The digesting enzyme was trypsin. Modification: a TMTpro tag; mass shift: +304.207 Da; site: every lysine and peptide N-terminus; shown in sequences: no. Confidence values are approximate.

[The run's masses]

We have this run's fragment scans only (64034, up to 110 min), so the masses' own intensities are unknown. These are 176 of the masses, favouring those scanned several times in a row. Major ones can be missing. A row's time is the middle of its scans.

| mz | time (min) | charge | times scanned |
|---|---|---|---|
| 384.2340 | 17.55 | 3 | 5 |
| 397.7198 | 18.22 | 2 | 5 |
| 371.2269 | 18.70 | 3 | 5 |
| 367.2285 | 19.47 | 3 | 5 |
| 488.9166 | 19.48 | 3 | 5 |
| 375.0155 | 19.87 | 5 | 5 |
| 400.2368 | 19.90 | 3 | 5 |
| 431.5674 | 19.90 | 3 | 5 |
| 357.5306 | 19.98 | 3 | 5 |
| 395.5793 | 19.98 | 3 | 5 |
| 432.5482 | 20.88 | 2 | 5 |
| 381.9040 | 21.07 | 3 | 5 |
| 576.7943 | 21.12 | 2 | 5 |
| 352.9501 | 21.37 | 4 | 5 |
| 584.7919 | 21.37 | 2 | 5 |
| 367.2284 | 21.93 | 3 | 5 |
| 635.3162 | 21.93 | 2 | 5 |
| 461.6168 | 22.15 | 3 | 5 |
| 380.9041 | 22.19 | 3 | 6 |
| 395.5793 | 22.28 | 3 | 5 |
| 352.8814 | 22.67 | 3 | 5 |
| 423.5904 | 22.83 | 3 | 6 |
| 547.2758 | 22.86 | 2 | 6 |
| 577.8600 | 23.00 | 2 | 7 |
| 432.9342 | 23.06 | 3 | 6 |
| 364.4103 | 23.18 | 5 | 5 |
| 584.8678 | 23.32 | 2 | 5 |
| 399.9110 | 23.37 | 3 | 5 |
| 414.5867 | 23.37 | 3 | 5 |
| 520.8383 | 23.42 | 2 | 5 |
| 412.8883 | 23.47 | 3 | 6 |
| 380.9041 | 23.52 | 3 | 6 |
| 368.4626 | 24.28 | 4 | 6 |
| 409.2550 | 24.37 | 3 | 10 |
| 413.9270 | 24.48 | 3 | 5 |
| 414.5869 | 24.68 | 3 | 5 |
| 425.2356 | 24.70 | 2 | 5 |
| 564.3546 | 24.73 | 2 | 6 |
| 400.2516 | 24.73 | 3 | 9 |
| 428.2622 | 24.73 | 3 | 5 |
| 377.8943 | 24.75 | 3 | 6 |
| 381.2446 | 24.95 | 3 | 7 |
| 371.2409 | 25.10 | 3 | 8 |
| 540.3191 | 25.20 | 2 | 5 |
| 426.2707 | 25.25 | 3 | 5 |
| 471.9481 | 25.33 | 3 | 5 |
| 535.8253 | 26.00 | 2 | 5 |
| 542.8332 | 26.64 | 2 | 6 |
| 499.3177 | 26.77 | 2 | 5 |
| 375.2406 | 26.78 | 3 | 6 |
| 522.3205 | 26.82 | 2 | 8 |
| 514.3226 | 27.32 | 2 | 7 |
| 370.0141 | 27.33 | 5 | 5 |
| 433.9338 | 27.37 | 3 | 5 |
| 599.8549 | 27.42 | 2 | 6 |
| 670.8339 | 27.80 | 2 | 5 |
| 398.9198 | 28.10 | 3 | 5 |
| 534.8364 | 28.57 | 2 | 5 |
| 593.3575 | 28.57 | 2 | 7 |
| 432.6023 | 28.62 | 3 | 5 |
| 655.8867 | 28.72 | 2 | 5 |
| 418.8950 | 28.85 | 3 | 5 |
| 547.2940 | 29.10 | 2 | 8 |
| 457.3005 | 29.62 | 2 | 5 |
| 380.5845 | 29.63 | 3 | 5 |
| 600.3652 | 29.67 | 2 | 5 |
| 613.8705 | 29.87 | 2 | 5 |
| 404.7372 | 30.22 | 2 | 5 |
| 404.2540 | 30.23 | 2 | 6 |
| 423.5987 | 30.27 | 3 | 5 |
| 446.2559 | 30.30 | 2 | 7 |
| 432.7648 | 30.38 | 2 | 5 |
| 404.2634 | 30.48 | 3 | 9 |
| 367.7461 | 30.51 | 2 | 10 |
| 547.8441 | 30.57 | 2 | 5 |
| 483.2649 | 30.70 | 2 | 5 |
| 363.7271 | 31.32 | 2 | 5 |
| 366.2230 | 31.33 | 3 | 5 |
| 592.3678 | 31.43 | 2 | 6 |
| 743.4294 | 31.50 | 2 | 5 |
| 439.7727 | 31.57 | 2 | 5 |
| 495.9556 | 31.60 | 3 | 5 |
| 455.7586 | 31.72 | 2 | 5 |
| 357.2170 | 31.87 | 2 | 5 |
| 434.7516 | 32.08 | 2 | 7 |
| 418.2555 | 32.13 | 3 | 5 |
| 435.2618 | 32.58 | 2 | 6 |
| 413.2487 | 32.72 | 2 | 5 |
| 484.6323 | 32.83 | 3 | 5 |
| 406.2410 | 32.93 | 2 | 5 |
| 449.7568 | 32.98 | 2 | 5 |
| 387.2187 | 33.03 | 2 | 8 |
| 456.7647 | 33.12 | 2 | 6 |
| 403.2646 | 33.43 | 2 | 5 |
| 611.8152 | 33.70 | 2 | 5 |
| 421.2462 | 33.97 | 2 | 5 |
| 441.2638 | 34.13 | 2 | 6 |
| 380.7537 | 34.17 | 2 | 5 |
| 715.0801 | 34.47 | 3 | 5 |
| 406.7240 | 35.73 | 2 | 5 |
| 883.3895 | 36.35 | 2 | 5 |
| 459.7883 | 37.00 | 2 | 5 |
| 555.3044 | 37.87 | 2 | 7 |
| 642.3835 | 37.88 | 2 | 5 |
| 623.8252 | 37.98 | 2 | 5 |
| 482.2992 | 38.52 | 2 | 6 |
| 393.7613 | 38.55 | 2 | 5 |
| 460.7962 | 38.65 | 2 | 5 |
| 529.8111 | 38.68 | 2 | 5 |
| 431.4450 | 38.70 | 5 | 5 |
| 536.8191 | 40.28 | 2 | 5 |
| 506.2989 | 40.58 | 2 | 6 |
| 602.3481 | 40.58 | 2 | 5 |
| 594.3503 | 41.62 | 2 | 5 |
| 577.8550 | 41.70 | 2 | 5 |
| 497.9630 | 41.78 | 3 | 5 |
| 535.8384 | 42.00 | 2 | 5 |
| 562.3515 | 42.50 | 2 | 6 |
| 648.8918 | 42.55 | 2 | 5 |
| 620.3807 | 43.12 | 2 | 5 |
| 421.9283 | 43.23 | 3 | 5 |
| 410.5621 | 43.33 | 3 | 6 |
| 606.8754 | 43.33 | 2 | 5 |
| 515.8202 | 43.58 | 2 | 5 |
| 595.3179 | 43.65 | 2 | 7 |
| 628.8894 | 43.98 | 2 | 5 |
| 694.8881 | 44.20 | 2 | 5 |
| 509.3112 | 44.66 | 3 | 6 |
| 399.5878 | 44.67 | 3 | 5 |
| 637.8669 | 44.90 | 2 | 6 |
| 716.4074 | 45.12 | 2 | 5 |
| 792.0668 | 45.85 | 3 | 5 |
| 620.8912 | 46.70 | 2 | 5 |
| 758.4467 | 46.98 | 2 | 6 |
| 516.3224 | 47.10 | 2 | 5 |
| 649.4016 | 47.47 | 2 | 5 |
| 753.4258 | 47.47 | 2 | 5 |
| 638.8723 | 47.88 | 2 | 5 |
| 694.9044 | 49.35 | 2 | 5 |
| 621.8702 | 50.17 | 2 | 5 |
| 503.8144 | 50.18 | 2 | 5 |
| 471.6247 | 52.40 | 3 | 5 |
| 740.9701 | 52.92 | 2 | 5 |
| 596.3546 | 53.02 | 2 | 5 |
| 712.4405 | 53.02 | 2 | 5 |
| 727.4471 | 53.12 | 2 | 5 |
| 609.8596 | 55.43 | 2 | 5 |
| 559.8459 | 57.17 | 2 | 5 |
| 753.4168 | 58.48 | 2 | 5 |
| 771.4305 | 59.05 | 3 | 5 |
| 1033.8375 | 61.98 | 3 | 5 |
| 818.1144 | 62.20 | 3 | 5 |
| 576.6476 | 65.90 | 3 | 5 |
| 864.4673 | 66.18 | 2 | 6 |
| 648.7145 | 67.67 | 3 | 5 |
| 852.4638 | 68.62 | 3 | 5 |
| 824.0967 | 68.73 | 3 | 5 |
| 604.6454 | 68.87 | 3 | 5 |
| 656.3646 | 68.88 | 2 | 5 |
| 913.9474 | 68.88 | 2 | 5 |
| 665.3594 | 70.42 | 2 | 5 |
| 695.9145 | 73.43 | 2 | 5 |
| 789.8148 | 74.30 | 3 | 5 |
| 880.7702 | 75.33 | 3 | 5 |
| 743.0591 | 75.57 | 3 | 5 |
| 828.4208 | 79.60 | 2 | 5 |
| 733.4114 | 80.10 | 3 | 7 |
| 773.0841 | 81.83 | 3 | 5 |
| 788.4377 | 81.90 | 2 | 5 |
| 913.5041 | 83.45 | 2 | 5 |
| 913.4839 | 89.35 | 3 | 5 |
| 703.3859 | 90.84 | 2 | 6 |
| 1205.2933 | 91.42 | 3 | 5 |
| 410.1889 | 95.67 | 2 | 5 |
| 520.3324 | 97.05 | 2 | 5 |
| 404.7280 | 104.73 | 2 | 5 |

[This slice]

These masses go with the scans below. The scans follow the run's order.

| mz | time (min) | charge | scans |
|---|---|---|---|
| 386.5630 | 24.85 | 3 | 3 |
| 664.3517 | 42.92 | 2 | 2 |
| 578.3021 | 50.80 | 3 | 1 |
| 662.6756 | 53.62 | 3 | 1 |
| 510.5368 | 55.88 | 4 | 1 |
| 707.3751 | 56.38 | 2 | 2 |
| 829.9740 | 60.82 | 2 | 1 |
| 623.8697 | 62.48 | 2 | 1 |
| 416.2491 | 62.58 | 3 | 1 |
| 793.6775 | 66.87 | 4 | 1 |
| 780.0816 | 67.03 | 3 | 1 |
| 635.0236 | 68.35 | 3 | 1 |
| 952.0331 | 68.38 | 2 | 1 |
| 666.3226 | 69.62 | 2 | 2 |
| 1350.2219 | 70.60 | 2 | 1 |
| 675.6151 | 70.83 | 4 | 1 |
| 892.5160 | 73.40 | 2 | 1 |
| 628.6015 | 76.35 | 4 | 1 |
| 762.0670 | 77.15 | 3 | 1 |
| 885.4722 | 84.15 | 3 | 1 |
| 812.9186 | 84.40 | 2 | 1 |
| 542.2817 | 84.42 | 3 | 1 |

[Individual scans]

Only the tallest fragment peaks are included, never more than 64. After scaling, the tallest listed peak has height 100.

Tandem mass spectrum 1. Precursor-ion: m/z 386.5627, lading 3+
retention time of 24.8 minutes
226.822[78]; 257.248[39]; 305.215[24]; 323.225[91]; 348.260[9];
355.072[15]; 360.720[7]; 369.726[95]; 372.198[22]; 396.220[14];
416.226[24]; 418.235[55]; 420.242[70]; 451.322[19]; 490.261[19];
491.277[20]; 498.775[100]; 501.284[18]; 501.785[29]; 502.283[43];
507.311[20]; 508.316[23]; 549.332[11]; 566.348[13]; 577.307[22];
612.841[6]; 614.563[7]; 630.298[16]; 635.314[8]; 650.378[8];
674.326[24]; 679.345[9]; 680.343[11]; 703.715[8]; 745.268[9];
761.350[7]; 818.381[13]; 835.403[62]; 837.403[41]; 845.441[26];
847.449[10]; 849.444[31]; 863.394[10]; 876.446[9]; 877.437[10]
Interpretation: no reliable match

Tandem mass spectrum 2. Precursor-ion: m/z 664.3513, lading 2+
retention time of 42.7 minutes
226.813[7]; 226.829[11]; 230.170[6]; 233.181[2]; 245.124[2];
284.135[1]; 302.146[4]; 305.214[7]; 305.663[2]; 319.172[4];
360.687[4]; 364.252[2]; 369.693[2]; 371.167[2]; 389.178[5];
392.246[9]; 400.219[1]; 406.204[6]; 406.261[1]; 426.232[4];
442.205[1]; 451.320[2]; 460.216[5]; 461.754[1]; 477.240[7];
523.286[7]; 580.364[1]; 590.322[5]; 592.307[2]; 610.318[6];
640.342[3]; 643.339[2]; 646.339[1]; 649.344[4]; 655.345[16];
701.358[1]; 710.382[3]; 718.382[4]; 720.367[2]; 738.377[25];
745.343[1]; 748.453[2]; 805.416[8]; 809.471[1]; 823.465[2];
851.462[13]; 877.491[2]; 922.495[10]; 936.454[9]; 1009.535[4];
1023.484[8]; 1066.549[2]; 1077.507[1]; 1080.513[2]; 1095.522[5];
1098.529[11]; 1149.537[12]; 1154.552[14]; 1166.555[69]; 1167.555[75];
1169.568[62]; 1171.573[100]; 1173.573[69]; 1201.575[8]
Interpretation: SMSQLASGSR
Assignment confidence: 99%
Ions assigned: 245.124 (y2-NH3+) | 302.146 (y3-NH3+) | 305.214 (intact tag) | 319.172 (y3+) | 364.252 (a1+) | 389.178 (y4-NH3+) | 392.246 (b1+) | 400.219 (int SQLA) | 406.204 (y4+) | 460.216 (y5-NH3+) | 477.240 (y5+) | 523.286 (b2+) | 590.322 (y6+) | 592.307 (b3-H2O+) | 610.318 (b3+) | 655.345 (precursor-H2O++) | 701.358 (y7-NH3+) | 710.382 (a4+) | 718.382 (y7+) | 720.367 (b4-H2O+) | 738.377 (b4+) | 805.416 (y8+) | 823.465 (a5+) | 851.462 (b5+) | 922.495 (b6+) | 936.454 (y9+) | 1009.535 (b7+) | 1066.549 (b8+)

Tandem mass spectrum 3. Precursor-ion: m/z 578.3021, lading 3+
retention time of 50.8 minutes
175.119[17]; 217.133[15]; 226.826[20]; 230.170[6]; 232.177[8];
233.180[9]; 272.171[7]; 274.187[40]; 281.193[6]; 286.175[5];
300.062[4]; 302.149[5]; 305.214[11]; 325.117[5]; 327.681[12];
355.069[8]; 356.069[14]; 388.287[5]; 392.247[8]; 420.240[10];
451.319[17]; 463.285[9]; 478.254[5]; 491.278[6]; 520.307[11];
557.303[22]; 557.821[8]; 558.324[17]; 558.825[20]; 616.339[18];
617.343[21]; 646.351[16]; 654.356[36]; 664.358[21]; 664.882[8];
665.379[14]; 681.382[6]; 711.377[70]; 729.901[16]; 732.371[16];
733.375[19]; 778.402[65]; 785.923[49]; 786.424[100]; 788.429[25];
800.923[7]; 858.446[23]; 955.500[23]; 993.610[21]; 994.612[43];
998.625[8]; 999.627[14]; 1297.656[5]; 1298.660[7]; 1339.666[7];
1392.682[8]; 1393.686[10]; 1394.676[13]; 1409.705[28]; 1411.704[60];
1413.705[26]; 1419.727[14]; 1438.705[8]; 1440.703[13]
Interpretation: SAGGSNPFGPPSTPR
Assignment confidence: 99%
Ions assigned: 175.119 (y1+) | 272.171 (y2+) | 302.149 (int PFG) | 305.214 (intact tag) | 327.681 (y6++) | 392.247 (b1+) | 463.285 (b2+) | 478.254 (y9++) | 520.307 (b3+) | 557.303 (y5+) | 646.351 (b5-H2O+) | 654.356 (y6+) | 664.358 (b5+) | 711.377 (y7+) | 778.402 (b6+) | 858.446 (y8+) | 955.500 (y9+)

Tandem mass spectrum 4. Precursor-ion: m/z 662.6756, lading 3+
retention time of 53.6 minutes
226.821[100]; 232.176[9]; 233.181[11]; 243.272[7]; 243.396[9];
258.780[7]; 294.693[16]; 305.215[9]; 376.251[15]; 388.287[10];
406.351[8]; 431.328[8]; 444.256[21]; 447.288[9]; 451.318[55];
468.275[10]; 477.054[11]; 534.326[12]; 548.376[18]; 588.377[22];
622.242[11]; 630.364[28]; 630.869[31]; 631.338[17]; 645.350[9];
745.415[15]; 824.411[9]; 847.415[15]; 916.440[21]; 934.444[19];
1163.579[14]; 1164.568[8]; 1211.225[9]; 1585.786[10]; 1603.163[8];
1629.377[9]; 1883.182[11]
Interpretation: YYSESFTTDHK
Assignment confidence: 99%
Ions assigned: 294.693 (y2++) | 305.215 (intact tag) | 451.318 (y1+) | 468.275 (b1+) | 588.377 (y2+) | 631.338 (b2+) | 847.415 (b4+) | 916.440 (b5-H2O+) | 934.444 (b5+)

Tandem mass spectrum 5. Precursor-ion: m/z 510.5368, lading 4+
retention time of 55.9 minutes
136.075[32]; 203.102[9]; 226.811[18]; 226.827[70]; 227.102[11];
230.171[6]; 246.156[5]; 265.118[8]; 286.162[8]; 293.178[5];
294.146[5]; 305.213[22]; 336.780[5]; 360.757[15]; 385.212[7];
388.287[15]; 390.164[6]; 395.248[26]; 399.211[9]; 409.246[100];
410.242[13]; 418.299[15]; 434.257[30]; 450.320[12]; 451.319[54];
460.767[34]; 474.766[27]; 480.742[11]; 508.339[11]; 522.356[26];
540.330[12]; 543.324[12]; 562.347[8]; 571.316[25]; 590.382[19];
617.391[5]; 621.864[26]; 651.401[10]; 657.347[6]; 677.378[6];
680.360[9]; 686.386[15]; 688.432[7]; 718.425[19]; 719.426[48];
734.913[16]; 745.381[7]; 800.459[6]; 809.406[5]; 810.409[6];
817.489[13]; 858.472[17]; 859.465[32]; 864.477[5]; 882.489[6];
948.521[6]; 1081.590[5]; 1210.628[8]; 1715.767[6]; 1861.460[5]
Interpretation: EHPEYMVELRK
Assignment confidence: 99%
Ions assigned: 136.075 (imm. Y) | 286.162 (b2++) | 305.213 (intact tag) | 360.757 (y3++) | 390.164 (int PEY) | 399.211 (b4++) | 434.257 (b1+) | 451.319 (y1+) | 480.742 (b5++) | 540.330 (y6++) | 543.324 (a2+) | 571.316 (b2+) | 621.864 (y7++) | 677.378 (y8-H2O++) | 686.386 (y8++) | 734.913 (y9++)

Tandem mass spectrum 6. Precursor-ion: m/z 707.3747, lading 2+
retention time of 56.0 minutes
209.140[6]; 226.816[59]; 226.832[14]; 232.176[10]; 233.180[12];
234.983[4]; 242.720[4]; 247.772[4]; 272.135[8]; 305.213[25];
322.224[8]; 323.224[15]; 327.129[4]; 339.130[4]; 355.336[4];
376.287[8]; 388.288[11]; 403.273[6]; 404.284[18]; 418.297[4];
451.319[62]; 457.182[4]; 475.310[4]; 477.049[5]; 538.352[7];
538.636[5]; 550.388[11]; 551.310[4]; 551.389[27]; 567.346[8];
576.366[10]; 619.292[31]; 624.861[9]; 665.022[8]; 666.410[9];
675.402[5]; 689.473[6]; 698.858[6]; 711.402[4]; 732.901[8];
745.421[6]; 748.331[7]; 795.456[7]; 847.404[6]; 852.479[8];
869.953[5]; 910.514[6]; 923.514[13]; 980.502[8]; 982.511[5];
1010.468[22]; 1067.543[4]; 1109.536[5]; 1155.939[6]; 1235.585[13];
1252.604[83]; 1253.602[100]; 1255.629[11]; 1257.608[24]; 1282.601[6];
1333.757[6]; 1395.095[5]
Interpretation: VYVEGAW(+15.99)NR
Assignment confidence: 75%
Ions assigned: 272.135 (y2-NH3+) | 305.213 (intact tag) | 376.287 (a1+) | 404.284 (b1+) | 567.346 (b2+) | 619.292 (y5+) | 666.410 (b3+) | 698.858 (precursor-NH3++) | 748.331 (y6+) | 795.456 (b4+) | 847.404 (y7+) | 852.479 (b5+) | 923.514 (b6+) | 1010.468 (y8+)

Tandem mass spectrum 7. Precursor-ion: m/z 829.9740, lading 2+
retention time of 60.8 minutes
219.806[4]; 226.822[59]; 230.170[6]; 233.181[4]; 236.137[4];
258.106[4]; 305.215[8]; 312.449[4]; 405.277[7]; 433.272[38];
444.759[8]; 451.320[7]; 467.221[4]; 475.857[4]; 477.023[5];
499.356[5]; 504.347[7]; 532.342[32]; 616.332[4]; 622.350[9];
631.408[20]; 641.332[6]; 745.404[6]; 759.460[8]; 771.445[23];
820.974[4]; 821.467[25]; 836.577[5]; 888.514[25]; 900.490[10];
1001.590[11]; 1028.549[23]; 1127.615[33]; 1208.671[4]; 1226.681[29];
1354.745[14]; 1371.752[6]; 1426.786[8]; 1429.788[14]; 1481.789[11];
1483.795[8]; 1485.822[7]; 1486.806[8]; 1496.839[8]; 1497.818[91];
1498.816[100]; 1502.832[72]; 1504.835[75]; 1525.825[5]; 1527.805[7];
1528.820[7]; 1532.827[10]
Interpretation: QVVQELNQQIR
Assignment confidence: 90%
Ions assigned: 305.215 (intact tag) | 405.277 (a1+) | 433.272 (b1+) | 504.347 (a2+) | 532.342 (b2+) | 631.408 (b3+) | 641.332 (y5-NH3+) | 759.460 (b4+) | 771.445 (y6+) | 820.974 (precursor-H2O++) | 821.467 (precursor-NH3++) | 888.514 (b5+) | 900.490 (y7+) | 1001.590 (b6+) | 1028.549 (y8+) | 1127.615 (y9+) | 1208.671 (y10-H2O+) | 1226.681 (y10+) | 1371.752 (b9+)

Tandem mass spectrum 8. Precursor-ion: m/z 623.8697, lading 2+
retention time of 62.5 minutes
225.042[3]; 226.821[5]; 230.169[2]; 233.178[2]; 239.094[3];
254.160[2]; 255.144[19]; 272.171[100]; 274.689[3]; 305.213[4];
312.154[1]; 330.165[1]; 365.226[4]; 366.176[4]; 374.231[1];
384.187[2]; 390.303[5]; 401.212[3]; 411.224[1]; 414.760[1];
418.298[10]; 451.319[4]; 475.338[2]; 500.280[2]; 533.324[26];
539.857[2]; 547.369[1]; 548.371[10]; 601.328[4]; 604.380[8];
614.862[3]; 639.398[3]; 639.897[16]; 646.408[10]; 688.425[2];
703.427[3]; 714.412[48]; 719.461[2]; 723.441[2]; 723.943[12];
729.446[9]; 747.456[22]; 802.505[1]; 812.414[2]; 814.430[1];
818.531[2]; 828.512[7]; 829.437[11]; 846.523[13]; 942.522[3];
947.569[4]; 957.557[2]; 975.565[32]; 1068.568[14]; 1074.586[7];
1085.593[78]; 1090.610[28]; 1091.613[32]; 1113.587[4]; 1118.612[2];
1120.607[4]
Interpretation: IDLTVEPR
Assignment confidence: 99%
Ions assigned: 254.160 (y2-H2O+) | 255.144 (y2-NH3+) | 272.171 (y2+) | 305.213 (intact tag) | 312.154 (int DLT-H2O) | 330.165 (int DLT) | 384.187 (y3-NH3+) | 390.303 (a1+) | 401.212 (y3+) | 418.298 (b1+) | 500.280 (y4+) | 533.324 (b2+) | 601.328 (y5+) | 614.862 (precursor-H2O++) | 646.408 (b3+) | 714.412 (y6+) | 719.461 (a4+) | 729.446 (b4-H2O+) | 747.456 (b4+) | 812.414 (y7-NH3+) | 818.531 (a5+) | 828.512 (b5-H2O+) | 829.437 (y7+) | 846.523 (b5+) | 947.569 (a6+) | 957.557 (b6-H2O+) | 975.565 (b6+)

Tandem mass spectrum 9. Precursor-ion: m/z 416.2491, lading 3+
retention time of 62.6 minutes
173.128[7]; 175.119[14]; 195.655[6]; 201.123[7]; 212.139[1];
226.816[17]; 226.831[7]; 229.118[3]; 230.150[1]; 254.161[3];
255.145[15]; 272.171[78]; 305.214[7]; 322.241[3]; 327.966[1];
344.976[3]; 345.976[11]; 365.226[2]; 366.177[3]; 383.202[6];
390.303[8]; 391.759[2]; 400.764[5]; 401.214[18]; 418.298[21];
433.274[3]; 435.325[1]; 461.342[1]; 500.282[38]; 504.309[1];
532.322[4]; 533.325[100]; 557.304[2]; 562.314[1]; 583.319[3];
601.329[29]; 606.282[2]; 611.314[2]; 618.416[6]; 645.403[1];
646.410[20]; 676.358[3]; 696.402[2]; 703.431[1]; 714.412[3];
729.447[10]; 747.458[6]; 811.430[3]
The same neutral mass as scan 8, at another charge and at about the same time. Recurring here: scan 8's b2+, b3+, b4+, y2+, y3+, y4+, y5+ and y6+.
Interpretation: IDLTVEPR
Assignment confidence: 99%
Ions assigned: 173.128 (int TV-CO) | 175.119 (y1+) | 201.123 (int TV) | 229.118 (int DL) | 254.161 (y2-H2O+) | 255.145 (y2-NH3+) | 272.171 (y2+) | 305.214 (intact tag) | 383.202 (y3-H2O+) | 390.303 (a1+) | 401.214 (y3+) | 418.298 (b1+) | 500.282 (y4+) | 533.325 (b2+) | 583.319 (y5-H2O+) | 601.329 (y5+) | 618.416 (a3+) | 646.410 (b3+) | 696.402 (y6-H2O+) | 714.412 (y6+) | 729.447 (b4-H2O+) | 747.458 (b4+) | 811.430 (y7-H2O+)

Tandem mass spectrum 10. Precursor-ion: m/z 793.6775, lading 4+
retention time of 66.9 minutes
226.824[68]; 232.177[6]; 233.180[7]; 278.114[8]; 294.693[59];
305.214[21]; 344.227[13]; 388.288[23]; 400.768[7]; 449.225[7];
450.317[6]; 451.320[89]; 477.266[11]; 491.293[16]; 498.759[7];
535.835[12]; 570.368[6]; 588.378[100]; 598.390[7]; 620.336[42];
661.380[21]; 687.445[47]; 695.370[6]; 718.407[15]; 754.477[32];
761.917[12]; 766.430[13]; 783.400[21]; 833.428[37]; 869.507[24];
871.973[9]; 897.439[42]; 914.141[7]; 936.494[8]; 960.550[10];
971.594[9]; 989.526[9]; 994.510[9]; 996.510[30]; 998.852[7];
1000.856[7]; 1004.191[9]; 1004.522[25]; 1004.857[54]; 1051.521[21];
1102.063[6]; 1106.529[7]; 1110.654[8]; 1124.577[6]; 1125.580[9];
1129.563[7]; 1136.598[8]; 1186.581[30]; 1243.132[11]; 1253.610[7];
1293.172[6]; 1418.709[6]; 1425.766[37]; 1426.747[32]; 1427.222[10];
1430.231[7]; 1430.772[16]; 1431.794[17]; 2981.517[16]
Interpretation: WEYNVQEGKEDDVGNIVHK
Assignment confidence: 99%
Ions assigned: 278.114 (int YN) | 294.693 (y2++) | 305.214 (intact tag) | 344.227 (y3++) | 400.768 (y4++) | 451.320 (y1+) | 491.293 (b1+) | 535.835 (y7++) | 570.368 (y2-H2O+) | 588.378 (y2+) | 620.336 (b2+) | 687.445 (y3+) | 783.400 (b3+) | 871.973 (b9++) | 897.439 (b4+) | 936.494 (b10++) | 971.594 (y6+) | 996.510 (b5+) | 1051.521 (b12++) | 1124.577 (b6+) | 1129.563 (b14++) | 1186.581 (b15++) | 1243.132 (b16++) | 1253.610 (b7+)

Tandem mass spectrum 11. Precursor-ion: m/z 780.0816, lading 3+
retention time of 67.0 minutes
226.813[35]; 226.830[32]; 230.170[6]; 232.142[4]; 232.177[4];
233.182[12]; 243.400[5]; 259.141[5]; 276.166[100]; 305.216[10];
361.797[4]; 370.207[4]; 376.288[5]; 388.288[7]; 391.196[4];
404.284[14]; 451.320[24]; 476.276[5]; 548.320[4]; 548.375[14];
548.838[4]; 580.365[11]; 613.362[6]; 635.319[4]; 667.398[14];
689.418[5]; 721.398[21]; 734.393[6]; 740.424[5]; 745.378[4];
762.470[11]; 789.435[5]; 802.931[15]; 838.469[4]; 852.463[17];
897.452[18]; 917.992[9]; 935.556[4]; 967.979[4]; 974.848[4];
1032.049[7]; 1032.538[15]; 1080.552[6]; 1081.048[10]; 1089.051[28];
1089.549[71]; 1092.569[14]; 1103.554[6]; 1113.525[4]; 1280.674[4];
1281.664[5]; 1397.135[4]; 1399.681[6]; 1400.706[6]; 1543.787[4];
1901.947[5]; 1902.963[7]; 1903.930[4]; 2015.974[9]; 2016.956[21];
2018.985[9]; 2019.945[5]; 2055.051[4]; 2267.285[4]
Interpretation: VMKEETDYVMIDTR
Assignment confidence: 99%
Ions assigned: 259.141 (y2-NH3+) | 276.166 (y2+) | 305.216 (intact tag) | 376.288 (a1+) | 391.196 (y3+) | 404.284 (b1+) | 548.838 (b4++) | 613.362 (b5++) | 635.319 (y5+) | 721.398 (b7++) | 734.393 (y6+) | 802.931 (b8++) | 852.463 (b9++) | 897.452 (y7+) | 917.992 (b10++) | 967.979 (y13++) | 1032.049 (b12++) | 1113.525 (y9+)

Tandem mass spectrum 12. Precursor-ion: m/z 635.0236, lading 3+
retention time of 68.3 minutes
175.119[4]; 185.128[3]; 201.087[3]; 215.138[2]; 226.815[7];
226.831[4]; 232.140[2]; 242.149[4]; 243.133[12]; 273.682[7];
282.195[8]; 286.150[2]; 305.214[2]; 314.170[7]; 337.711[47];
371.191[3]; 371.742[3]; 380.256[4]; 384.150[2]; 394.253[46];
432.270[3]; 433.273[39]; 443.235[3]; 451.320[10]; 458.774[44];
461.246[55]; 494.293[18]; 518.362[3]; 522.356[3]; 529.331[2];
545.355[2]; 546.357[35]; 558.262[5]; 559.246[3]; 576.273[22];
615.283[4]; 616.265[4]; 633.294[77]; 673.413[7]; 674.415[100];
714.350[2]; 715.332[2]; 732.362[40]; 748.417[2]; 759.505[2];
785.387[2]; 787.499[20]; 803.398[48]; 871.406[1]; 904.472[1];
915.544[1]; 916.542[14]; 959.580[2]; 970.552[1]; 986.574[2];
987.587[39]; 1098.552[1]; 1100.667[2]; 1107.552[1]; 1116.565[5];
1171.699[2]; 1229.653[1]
Interpretation: QIQIEAIAVGN(+0.98)GTAGR
Assignment confidence: 99%
Ions assigned: 175.119 (y1+) | 185.128 (int AI) | 201.087 (int EA) | 215.138 (int IE-CO) | 232.140 (y2+) | 242.149 (int IQ) | 243.133 (int IE) | 286.150 (y3-NH3+) | 305.214 (intact tag) | 314.170 (int IEA) | 371.191 (int QIE) | 433.273 (b1+) | 443.235 (y5-H2O+) | 461.246 (y5+) | 518.362 (a2+) | 529.331 (b2-NH3+) | 546.357 (b2+) | 558.262 (y6-H2O+) | 559.246 (y6-NH3+) | 576.273 (y6+) | 615.283 (y7-H2O+) | 616.265 (y7-NH3+) | 633.294 (y7+) | 674.415 (b3+) | 714.350 (y8-H2O+) | 715.332 (y8-NH3+) | 732.362 (y8+) | 759.505 (a4+) | 785.387 (y9-H2O+) | 787.499 (b4+) | 803.398 (y9+) | 916.542 (b5+) | 959.580 (a6+) | 970.552 (b6-NH3+) | 987.587 (b6+) | 1098.552 (y12-H2O+) | 1100.667 (b7+) | 1116.565 (y12+) | 1171.699 (b8+) | 1229.653 (y13+)

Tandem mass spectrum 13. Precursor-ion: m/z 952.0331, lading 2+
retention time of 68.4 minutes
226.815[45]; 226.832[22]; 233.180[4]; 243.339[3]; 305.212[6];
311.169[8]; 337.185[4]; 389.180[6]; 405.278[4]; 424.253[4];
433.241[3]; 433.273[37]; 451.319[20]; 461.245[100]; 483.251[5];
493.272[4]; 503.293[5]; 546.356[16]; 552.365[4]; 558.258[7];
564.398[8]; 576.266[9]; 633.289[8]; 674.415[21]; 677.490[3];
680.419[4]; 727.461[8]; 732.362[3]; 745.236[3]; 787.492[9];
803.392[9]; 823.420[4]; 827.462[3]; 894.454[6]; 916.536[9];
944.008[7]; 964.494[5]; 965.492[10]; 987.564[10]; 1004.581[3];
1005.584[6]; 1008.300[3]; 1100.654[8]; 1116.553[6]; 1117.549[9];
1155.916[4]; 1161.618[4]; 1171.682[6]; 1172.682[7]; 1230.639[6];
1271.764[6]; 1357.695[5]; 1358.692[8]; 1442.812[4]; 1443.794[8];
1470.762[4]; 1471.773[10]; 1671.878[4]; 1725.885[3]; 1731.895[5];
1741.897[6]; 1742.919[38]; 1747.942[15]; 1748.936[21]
The same neutral mass as scan 12, at another charge and at about the same time. Shared peaks include scan 12's b7+, b8+, y5+, y6+, y7+, y8+, y9+ and y12+.
Interpretation: QIQIEAIAVGN(+0.98)GTAGR
Assignment confidence: 99%
Ions assigned: 305.212 (intact tag) | 405.278 (a1+) | 433.273 (b1+) | 461.245 (y5+) | 546.356 (b2+) | 558.258 (y6-H2O+) | 576.266 (y6+) | 633.289 (y7+) | 674.415 (b3+) | 732.362 (y8+) | 787.492 (b4+) | 803.392 (y9+) | 916.536 (b5+) | 987.564 (b6+) | 1100.654 (b7+) | 1116.553 (y12+) | 1117.549 (y12+ isotope) | 1171.682 (b8+) | 1172.682 (b8+ isotope) | 1357.695 (y14+) | 1358.692 (y14+ isotope) | 1442.812 (b11+) | 1470.762 (y15+) | 1671.878 (b14+)

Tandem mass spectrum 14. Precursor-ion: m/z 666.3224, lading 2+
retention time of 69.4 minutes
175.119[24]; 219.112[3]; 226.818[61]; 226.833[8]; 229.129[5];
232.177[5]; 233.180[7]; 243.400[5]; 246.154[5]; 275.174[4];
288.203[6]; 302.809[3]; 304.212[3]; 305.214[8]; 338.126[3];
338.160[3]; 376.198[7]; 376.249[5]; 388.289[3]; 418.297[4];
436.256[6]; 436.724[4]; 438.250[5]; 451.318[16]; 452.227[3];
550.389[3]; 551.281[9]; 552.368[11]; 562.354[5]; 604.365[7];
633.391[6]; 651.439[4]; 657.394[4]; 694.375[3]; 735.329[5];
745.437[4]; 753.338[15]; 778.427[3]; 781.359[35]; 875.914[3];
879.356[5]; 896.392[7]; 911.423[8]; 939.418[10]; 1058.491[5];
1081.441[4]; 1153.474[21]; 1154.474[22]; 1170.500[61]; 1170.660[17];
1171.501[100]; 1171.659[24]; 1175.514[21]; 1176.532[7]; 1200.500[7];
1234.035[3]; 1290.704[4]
Interpretation: MDDSWFAR
Assignment confidence: 98%
Ions assigned: 175.119 (y1+) | 229.129 (y2-NH3+) | 246.154 (y2+) | 305.214 (intact tag) | 376.198 (y3-NH3+) | 436.256 (b1+) | 551.281 (b2+) | 735.329 (b4-H2O+) | 753.338 (b4+) | 781.359 (y6+) | 879.356 (y7-NH3+) | 896.392 (y7+) | 911.423 (a5+) | 939.418 (b5+)

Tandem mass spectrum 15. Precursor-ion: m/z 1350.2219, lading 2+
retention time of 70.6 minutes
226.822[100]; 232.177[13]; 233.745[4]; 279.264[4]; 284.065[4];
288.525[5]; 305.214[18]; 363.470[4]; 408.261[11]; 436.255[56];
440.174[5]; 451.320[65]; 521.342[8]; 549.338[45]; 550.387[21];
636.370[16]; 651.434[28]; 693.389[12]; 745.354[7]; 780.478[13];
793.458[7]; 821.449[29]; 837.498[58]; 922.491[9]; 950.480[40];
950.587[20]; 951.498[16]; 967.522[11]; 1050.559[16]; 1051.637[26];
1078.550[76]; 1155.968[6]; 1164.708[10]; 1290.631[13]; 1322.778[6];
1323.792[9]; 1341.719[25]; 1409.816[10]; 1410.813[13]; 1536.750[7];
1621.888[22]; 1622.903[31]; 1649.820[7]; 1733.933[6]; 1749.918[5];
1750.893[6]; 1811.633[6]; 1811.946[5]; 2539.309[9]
Interpretation: MISGQEQPDSGTITLGETVK
Assignment confidence: 99%
Ions assigned: 305.214 (intact tag) | 408.261 (a1+) | 436.255 (b1+) | 451.320 (y1+) | 521.342 (a2+) | 549.338 (b2+) | 550.387 (y2+) | 636.370 (b3+) | 651.434 (y3+) | 693.389 (b4+) | 780.478 (y4+) | 793.458 (a5+) | 821.449 (b5+) | 837.498 (y5+) | 950.587 (y6+) | 1050.559 (a7+) | 1051.637 (y7+) | 1078.550 (b7+) | 1164.708 (y8+) | 1290.631 (b9+) | 1322.778 (y10+) | 1323.792 (y10+ isotope) | 1341.719 (precursor-NH3++) | 1409.816 (y11+) | 1410.813 (y11+ isotope) | 1621.888 (y13+) | 1622.903 (y13+ isotope)

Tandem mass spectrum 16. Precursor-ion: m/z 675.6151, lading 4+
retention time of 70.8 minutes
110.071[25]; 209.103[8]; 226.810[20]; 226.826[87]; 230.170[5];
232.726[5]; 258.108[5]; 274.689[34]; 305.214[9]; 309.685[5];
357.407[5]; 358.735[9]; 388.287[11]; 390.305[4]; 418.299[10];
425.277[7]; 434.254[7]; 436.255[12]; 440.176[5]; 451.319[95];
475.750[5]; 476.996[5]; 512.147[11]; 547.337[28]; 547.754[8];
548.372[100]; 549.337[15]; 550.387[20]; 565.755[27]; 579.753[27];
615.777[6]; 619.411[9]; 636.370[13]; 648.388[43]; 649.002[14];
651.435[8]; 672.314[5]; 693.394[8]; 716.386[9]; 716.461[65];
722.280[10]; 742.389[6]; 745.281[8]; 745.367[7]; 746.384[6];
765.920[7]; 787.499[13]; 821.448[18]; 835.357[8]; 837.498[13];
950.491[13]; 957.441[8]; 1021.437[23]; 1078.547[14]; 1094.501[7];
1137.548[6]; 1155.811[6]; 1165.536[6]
Same neutral mass as scan 15, in a different charge state and at about the same time. The peaks in common include scan 15's b3+, b4+, b5+, b7+, y1+, y2+, y3+ and y5+.
Interpretation: MISGQEQPDSGTITLGETVK
Assignment confidence: 99%
Ions assigned: 305.214 (intact tag) | 436.255 (b1+) | 451.319 (y1+) | 549.337 (b2+) | 550.387 (y2+) | 636.370 (b3+) | 651.435 (y3+) | 693.394 (b4+) | 821.448 (b5+) | 837.498 (y5+) | 950.491 (b6+) | 1078.547 (b7+)

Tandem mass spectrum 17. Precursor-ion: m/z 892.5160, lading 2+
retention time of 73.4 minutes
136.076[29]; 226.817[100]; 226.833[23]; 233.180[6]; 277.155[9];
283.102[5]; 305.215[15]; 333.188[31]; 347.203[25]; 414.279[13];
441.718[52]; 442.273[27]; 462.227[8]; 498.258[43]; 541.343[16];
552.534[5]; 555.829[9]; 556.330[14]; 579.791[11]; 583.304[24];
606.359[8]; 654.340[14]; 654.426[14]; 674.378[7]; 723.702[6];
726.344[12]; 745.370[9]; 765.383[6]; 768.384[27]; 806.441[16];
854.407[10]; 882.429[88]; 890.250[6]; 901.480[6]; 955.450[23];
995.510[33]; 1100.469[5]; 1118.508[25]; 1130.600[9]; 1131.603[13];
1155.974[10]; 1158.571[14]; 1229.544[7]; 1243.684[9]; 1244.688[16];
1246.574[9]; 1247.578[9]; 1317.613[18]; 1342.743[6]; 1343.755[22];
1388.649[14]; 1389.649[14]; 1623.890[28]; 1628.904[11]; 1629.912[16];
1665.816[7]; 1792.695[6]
Interpretation: HVIVVEEIIDTGR
Assignment confidence: 90%
Ions assigned: 305.215 (intact tag) | 333.188 (y3+) | 414.279 (a1+) | 442.273 (b1+) | 541.343 (b2+) | 555.829 (b7++) | 654.426 (b3+) | 674.378 (y6+) | 1130.600 (y10+) | 1243.684 (y11+) | 1342.743 (y12+)

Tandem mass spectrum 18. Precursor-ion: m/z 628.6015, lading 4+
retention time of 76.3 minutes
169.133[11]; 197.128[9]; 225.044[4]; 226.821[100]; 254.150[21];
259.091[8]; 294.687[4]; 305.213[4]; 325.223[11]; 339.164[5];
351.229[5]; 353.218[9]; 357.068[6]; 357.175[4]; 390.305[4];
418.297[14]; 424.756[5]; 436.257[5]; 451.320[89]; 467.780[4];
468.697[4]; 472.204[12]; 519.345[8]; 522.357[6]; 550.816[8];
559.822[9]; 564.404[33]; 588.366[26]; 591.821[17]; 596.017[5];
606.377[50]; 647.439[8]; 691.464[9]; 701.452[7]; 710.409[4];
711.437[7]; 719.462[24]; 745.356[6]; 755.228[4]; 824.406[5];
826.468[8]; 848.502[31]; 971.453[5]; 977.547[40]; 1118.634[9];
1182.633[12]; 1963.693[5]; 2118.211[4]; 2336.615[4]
Interpretation: LTSIEEPVGVPSATDM(+15.99)IK
Assignment confidence: 99%
Ions assigned: 169.133 (int PV-CO) | 197.128 (int PV) | 254.150 (int PVG) | 259.091 (int EE) | 305.213 (intact tag) | 353.218 (int PVGV) | 357.175 (int PSAT) | 390.305 (a1+) | 418.297 (b1+) | 451.320 (y1+) | 472.204 (int PSATD) | 519.345 (b2+) | 559.822 (y8-CH4SO++) | 564.404 (y2+) | 588.366 (b3-H2O+) | 591.821 (y8++) | 606.377 (b3+) | 647.439 (y3-CH4SO+) | 691.464 (a4+) | 701.452 (b4-H2O+) | 711.437 (y3+) | 719.462 (b4+) | 826.468 (y4+) | 848.502 (b5+) | 977.547 (b6+) | 1118.634 (y8-CH4SO+) | 1182.633 (y8+)

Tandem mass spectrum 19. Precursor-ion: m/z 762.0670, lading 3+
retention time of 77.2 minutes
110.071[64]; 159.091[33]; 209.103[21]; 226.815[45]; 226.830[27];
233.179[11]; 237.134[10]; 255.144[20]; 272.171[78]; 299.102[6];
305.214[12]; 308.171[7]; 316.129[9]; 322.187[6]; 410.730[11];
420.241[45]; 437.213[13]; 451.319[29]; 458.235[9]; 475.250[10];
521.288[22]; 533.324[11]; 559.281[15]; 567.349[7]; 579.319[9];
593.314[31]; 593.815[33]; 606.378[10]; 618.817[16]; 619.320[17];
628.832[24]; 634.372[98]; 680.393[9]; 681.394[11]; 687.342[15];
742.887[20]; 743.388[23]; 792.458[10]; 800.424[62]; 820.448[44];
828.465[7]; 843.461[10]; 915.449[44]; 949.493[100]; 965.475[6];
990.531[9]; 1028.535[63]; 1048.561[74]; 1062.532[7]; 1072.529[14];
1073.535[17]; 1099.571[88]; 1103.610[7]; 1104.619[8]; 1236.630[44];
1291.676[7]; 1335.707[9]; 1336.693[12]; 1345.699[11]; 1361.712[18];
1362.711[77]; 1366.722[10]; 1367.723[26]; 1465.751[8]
Interpretation: DTLWEVHALDLQTGEPR
Assignment confidence: 99%
Ions assigned: 110.071 (imm. H) | 159.091 (imm. W) | 209.103 (int HA) | 237.134 (int VH) | 255.144 (y2-NH3+) | 272.171 (y2+) | 305.214 (intact tag) | 308.171 (int VHA) | 316.129 (int WE) | 322.187 (int HAL) | 420.241 (b1+) | 437.213 (int EVHA) | 458.235 (y4+) | 521.288 (b2+) | 559.281 (y5+) | 593.314 (b7++) | 593.815 (b7++ isotope) | 606.378 (a3+) | 618.817 (y11++) | 619.320 (y11++ isotope) | 628.832 (b8++) | 634.372 (b3+) | 687.342 (y6+) | 742.887 (b10++) | 743.388 (b10++ isotope) | 792.458 (a4+) | 800.424 (y7+) | 820.448 (b4+) | 915.449 (y8+) | 949.493 (b5+) | 1028.535 (y9+) | 1048.561 (b6+) | 1099.571 (y10+) | 1236.630 (y11+) | 1335.707 (y12+)

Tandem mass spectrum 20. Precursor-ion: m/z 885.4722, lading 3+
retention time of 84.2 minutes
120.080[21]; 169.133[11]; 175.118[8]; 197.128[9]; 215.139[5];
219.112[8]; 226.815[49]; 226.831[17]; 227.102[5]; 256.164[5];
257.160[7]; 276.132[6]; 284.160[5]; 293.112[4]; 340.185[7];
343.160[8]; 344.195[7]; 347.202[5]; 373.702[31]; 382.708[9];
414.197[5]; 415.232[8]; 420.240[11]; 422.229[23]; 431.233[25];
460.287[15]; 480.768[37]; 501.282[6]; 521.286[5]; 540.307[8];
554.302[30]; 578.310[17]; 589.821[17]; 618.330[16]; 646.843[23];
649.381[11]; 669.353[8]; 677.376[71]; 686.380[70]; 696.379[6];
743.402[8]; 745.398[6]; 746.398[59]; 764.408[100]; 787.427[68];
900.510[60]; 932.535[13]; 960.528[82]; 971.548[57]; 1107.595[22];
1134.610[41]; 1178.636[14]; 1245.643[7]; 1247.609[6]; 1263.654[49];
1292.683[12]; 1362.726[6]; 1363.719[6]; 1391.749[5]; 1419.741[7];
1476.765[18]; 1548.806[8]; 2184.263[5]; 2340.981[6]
Interpretation: DTGVSPVFAGGVEYAITPEIATR
Assignment confidence: 99%
Ions assigned: 120.080 (imm. F) | 169.133 (int PV-CO) | 175.118 (y1+) | 197.128 (int PV) | 215.139 (int IT) | 219.112 (int FA) | 227.102 (int PE) | 276.132 (int FAG) | 284.160 (int VSP) | 293.112 (int EY) | 340.185 (int PEI) | 343.160 (int GGVE) | 344.195 (int PVF) | 347.202 (y3+) | 415.232 (int PVFA) | 420.240 (b1+) | 460.287 (y4+) | 521.286 (b2+) | 578.310 (b3+) | 649.381 (a4+) | 669.353 (y6-NH3+) | 677.376 (b4+) | 686.380 (y6+) | 746.398 (b5-H2O+) | 764.408 (b5+) | 787.427 (y7+) | 900.510 (y8+) | 932.535 (a7+) | 960.528 (b7+) | 971.548 (y9+) | 1107.595 (b8+) | 1134.610 (y10+) | 1178.636 (b9+) | 1245.643 (y11-H2O+) | 1263.654 (y11+) | 1292.683 (b11+) | 1362.726 (y12+) | 1363.719 (y12+ isotope) | 1391.749 (b12+) | 1419.741 (y13+) | 1476.765 (y14+)

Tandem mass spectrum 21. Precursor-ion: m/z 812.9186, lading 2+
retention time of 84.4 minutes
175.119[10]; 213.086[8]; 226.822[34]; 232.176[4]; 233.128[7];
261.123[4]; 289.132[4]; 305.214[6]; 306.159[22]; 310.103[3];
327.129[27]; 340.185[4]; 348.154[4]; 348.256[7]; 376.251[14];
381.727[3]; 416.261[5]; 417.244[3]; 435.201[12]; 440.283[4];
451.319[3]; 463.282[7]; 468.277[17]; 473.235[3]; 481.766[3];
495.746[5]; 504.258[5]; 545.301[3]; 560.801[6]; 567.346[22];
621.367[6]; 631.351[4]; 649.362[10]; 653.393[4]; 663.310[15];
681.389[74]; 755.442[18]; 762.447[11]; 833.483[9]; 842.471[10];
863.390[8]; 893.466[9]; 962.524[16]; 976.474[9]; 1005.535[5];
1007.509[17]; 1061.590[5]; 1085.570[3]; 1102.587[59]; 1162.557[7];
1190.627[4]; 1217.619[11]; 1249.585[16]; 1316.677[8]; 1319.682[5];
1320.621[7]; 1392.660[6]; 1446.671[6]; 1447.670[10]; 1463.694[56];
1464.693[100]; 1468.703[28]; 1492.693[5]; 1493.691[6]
Interpretation: ASWLAEVEEMR
Assignment confidence: 99%
Ions assigned: 175.119 (y1+) | 289.132 (y2-NH3+) | 305.214 (intact tag) | 306.159 (y2+) | 348.256 (a1+) | 376.251 (b1+) | 435.201 (y3+) | 463.282 (b2+) | 621.367 (a3+) | 631.351 (b3-H2O+) | 649.362 (b3+) | 663.310 (y5+) | 762.447 (b4+) | 833.483 (b5+) | 863.390 (y7+) | 962.524 (b6+) | 976.474 (y8+) | 1061.590 (b7+) | 1162.557 (y9+) | 1190.627 (b8+) | 1249.585 (y10+) | 1319.682 (b9+)

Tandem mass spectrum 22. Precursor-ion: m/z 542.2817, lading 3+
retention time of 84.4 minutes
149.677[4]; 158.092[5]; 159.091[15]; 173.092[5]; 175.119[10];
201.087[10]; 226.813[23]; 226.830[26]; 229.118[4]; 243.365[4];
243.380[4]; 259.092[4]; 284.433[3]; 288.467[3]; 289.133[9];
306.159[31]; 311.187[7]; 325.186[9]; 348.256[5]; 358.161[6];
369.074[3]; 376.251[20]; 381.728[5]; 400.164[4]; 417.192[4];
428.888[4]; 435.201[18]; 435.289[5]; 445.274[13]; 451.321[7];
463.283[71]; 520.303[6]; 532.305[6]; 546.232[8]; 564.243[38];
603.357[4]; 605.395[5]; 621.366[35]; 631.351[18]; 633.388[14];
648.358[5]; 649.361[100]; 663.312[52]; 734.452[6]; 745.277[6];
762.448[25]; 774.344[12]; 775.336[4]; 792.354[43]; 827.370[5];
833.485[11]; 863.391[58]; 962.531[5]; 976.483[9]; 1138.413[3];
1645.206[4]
Same neutral mass as scan 21, at another charge and at about the same time. The peaks in common include that scan's b5+, b6+, y1+, y2+, y3+, y5+, y7+ and y8+.
Interpretation: ASWLAEVEEMR
Assignment confidence: 99%
Ions assigned: 158.092 (y1-NH3+) | 159.091 (imm. W) | 173.092 (int AE-CO) | 175.119 (y1+) | 201.087 (int AE) | 229.118 (int EV) | 259.092 (int EE) | 289.133 (y2-NH3+) | 306.159 (y2+) | 348.256 (a1+) | 358.161 (int EVE) | 376.251 (b1+) | 417.192 (y3-H2O+) | 435.201 (y3+) | 435.289 (a2+) | 445.274 (b2-H2O+) | 463.283 (b2+) | 546.232 (y4-H2O+) | 564.243 (y4+) | 621.366 (a3+) | 631.351 (b3-H2O+) | 649.361 (b3+) | 663.312 (y5+) | 734.452 (a4+) | 762.448 (b4+) | 774.344 (y6-H2O+) | 775.336 (y6-NH3+) | 792.354 (y6+) | 833.485 (b5+) | 863.391 (y7+) | 962.531 (b6+) | 976.483 (y8+)

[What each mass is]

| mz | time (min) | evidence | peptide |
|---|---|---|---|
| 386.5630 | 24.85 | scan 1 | not assigned |
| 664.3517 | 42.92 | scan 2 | SMSQLASGSR |
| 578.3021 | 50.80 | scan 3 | SAGGSNPFGPPSTPR |
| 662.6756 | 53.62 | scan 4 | YYSESFTTDHK |
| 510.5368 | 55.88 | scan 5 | EHPEYMVELRK |
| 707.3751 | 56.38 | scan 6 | VYVEGAW(+15.99)NR (uncertain) |
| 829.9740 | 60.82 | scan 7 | QVVQELNQQIR |
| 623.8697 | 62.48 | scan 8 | IDLTVEPR |
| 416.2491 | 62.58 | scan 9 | IDLTVEPR |
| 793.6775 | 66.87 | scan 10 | WEYNVQEGKEDDVGNIVHK |
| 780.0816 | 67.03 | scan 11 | VMKEETDYVMIDTR |
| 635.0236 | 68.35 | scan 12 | QIQIEAIAVGN(+0.98)GTAGR |
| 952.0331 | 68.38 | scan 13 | QIQIEAIAVGN(+0.98)GTAGR |
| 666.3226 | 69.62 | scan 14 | MDDSWFAR |
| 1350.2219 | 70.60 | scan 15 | MISGQEQPDSGTITLGETVK |
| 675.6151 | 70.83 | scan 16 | MISGQEQPDSGTITLGETVK |
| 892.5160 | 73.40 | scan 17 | HVIVVEEIIDTGR |
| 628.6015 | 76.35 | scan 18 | LTSIEEPVGVPSATDM(+15.99)IK |
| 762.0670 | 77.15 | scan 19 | DTLWEVHALDLQTGEPR |
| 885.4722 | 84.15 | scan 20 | DTGVSPVFAGGVEYAITPEIATR |
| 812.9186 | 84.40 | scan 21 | ASWLAEVEEMR |
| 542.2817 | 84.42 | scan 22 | ASWLAEVEEMR |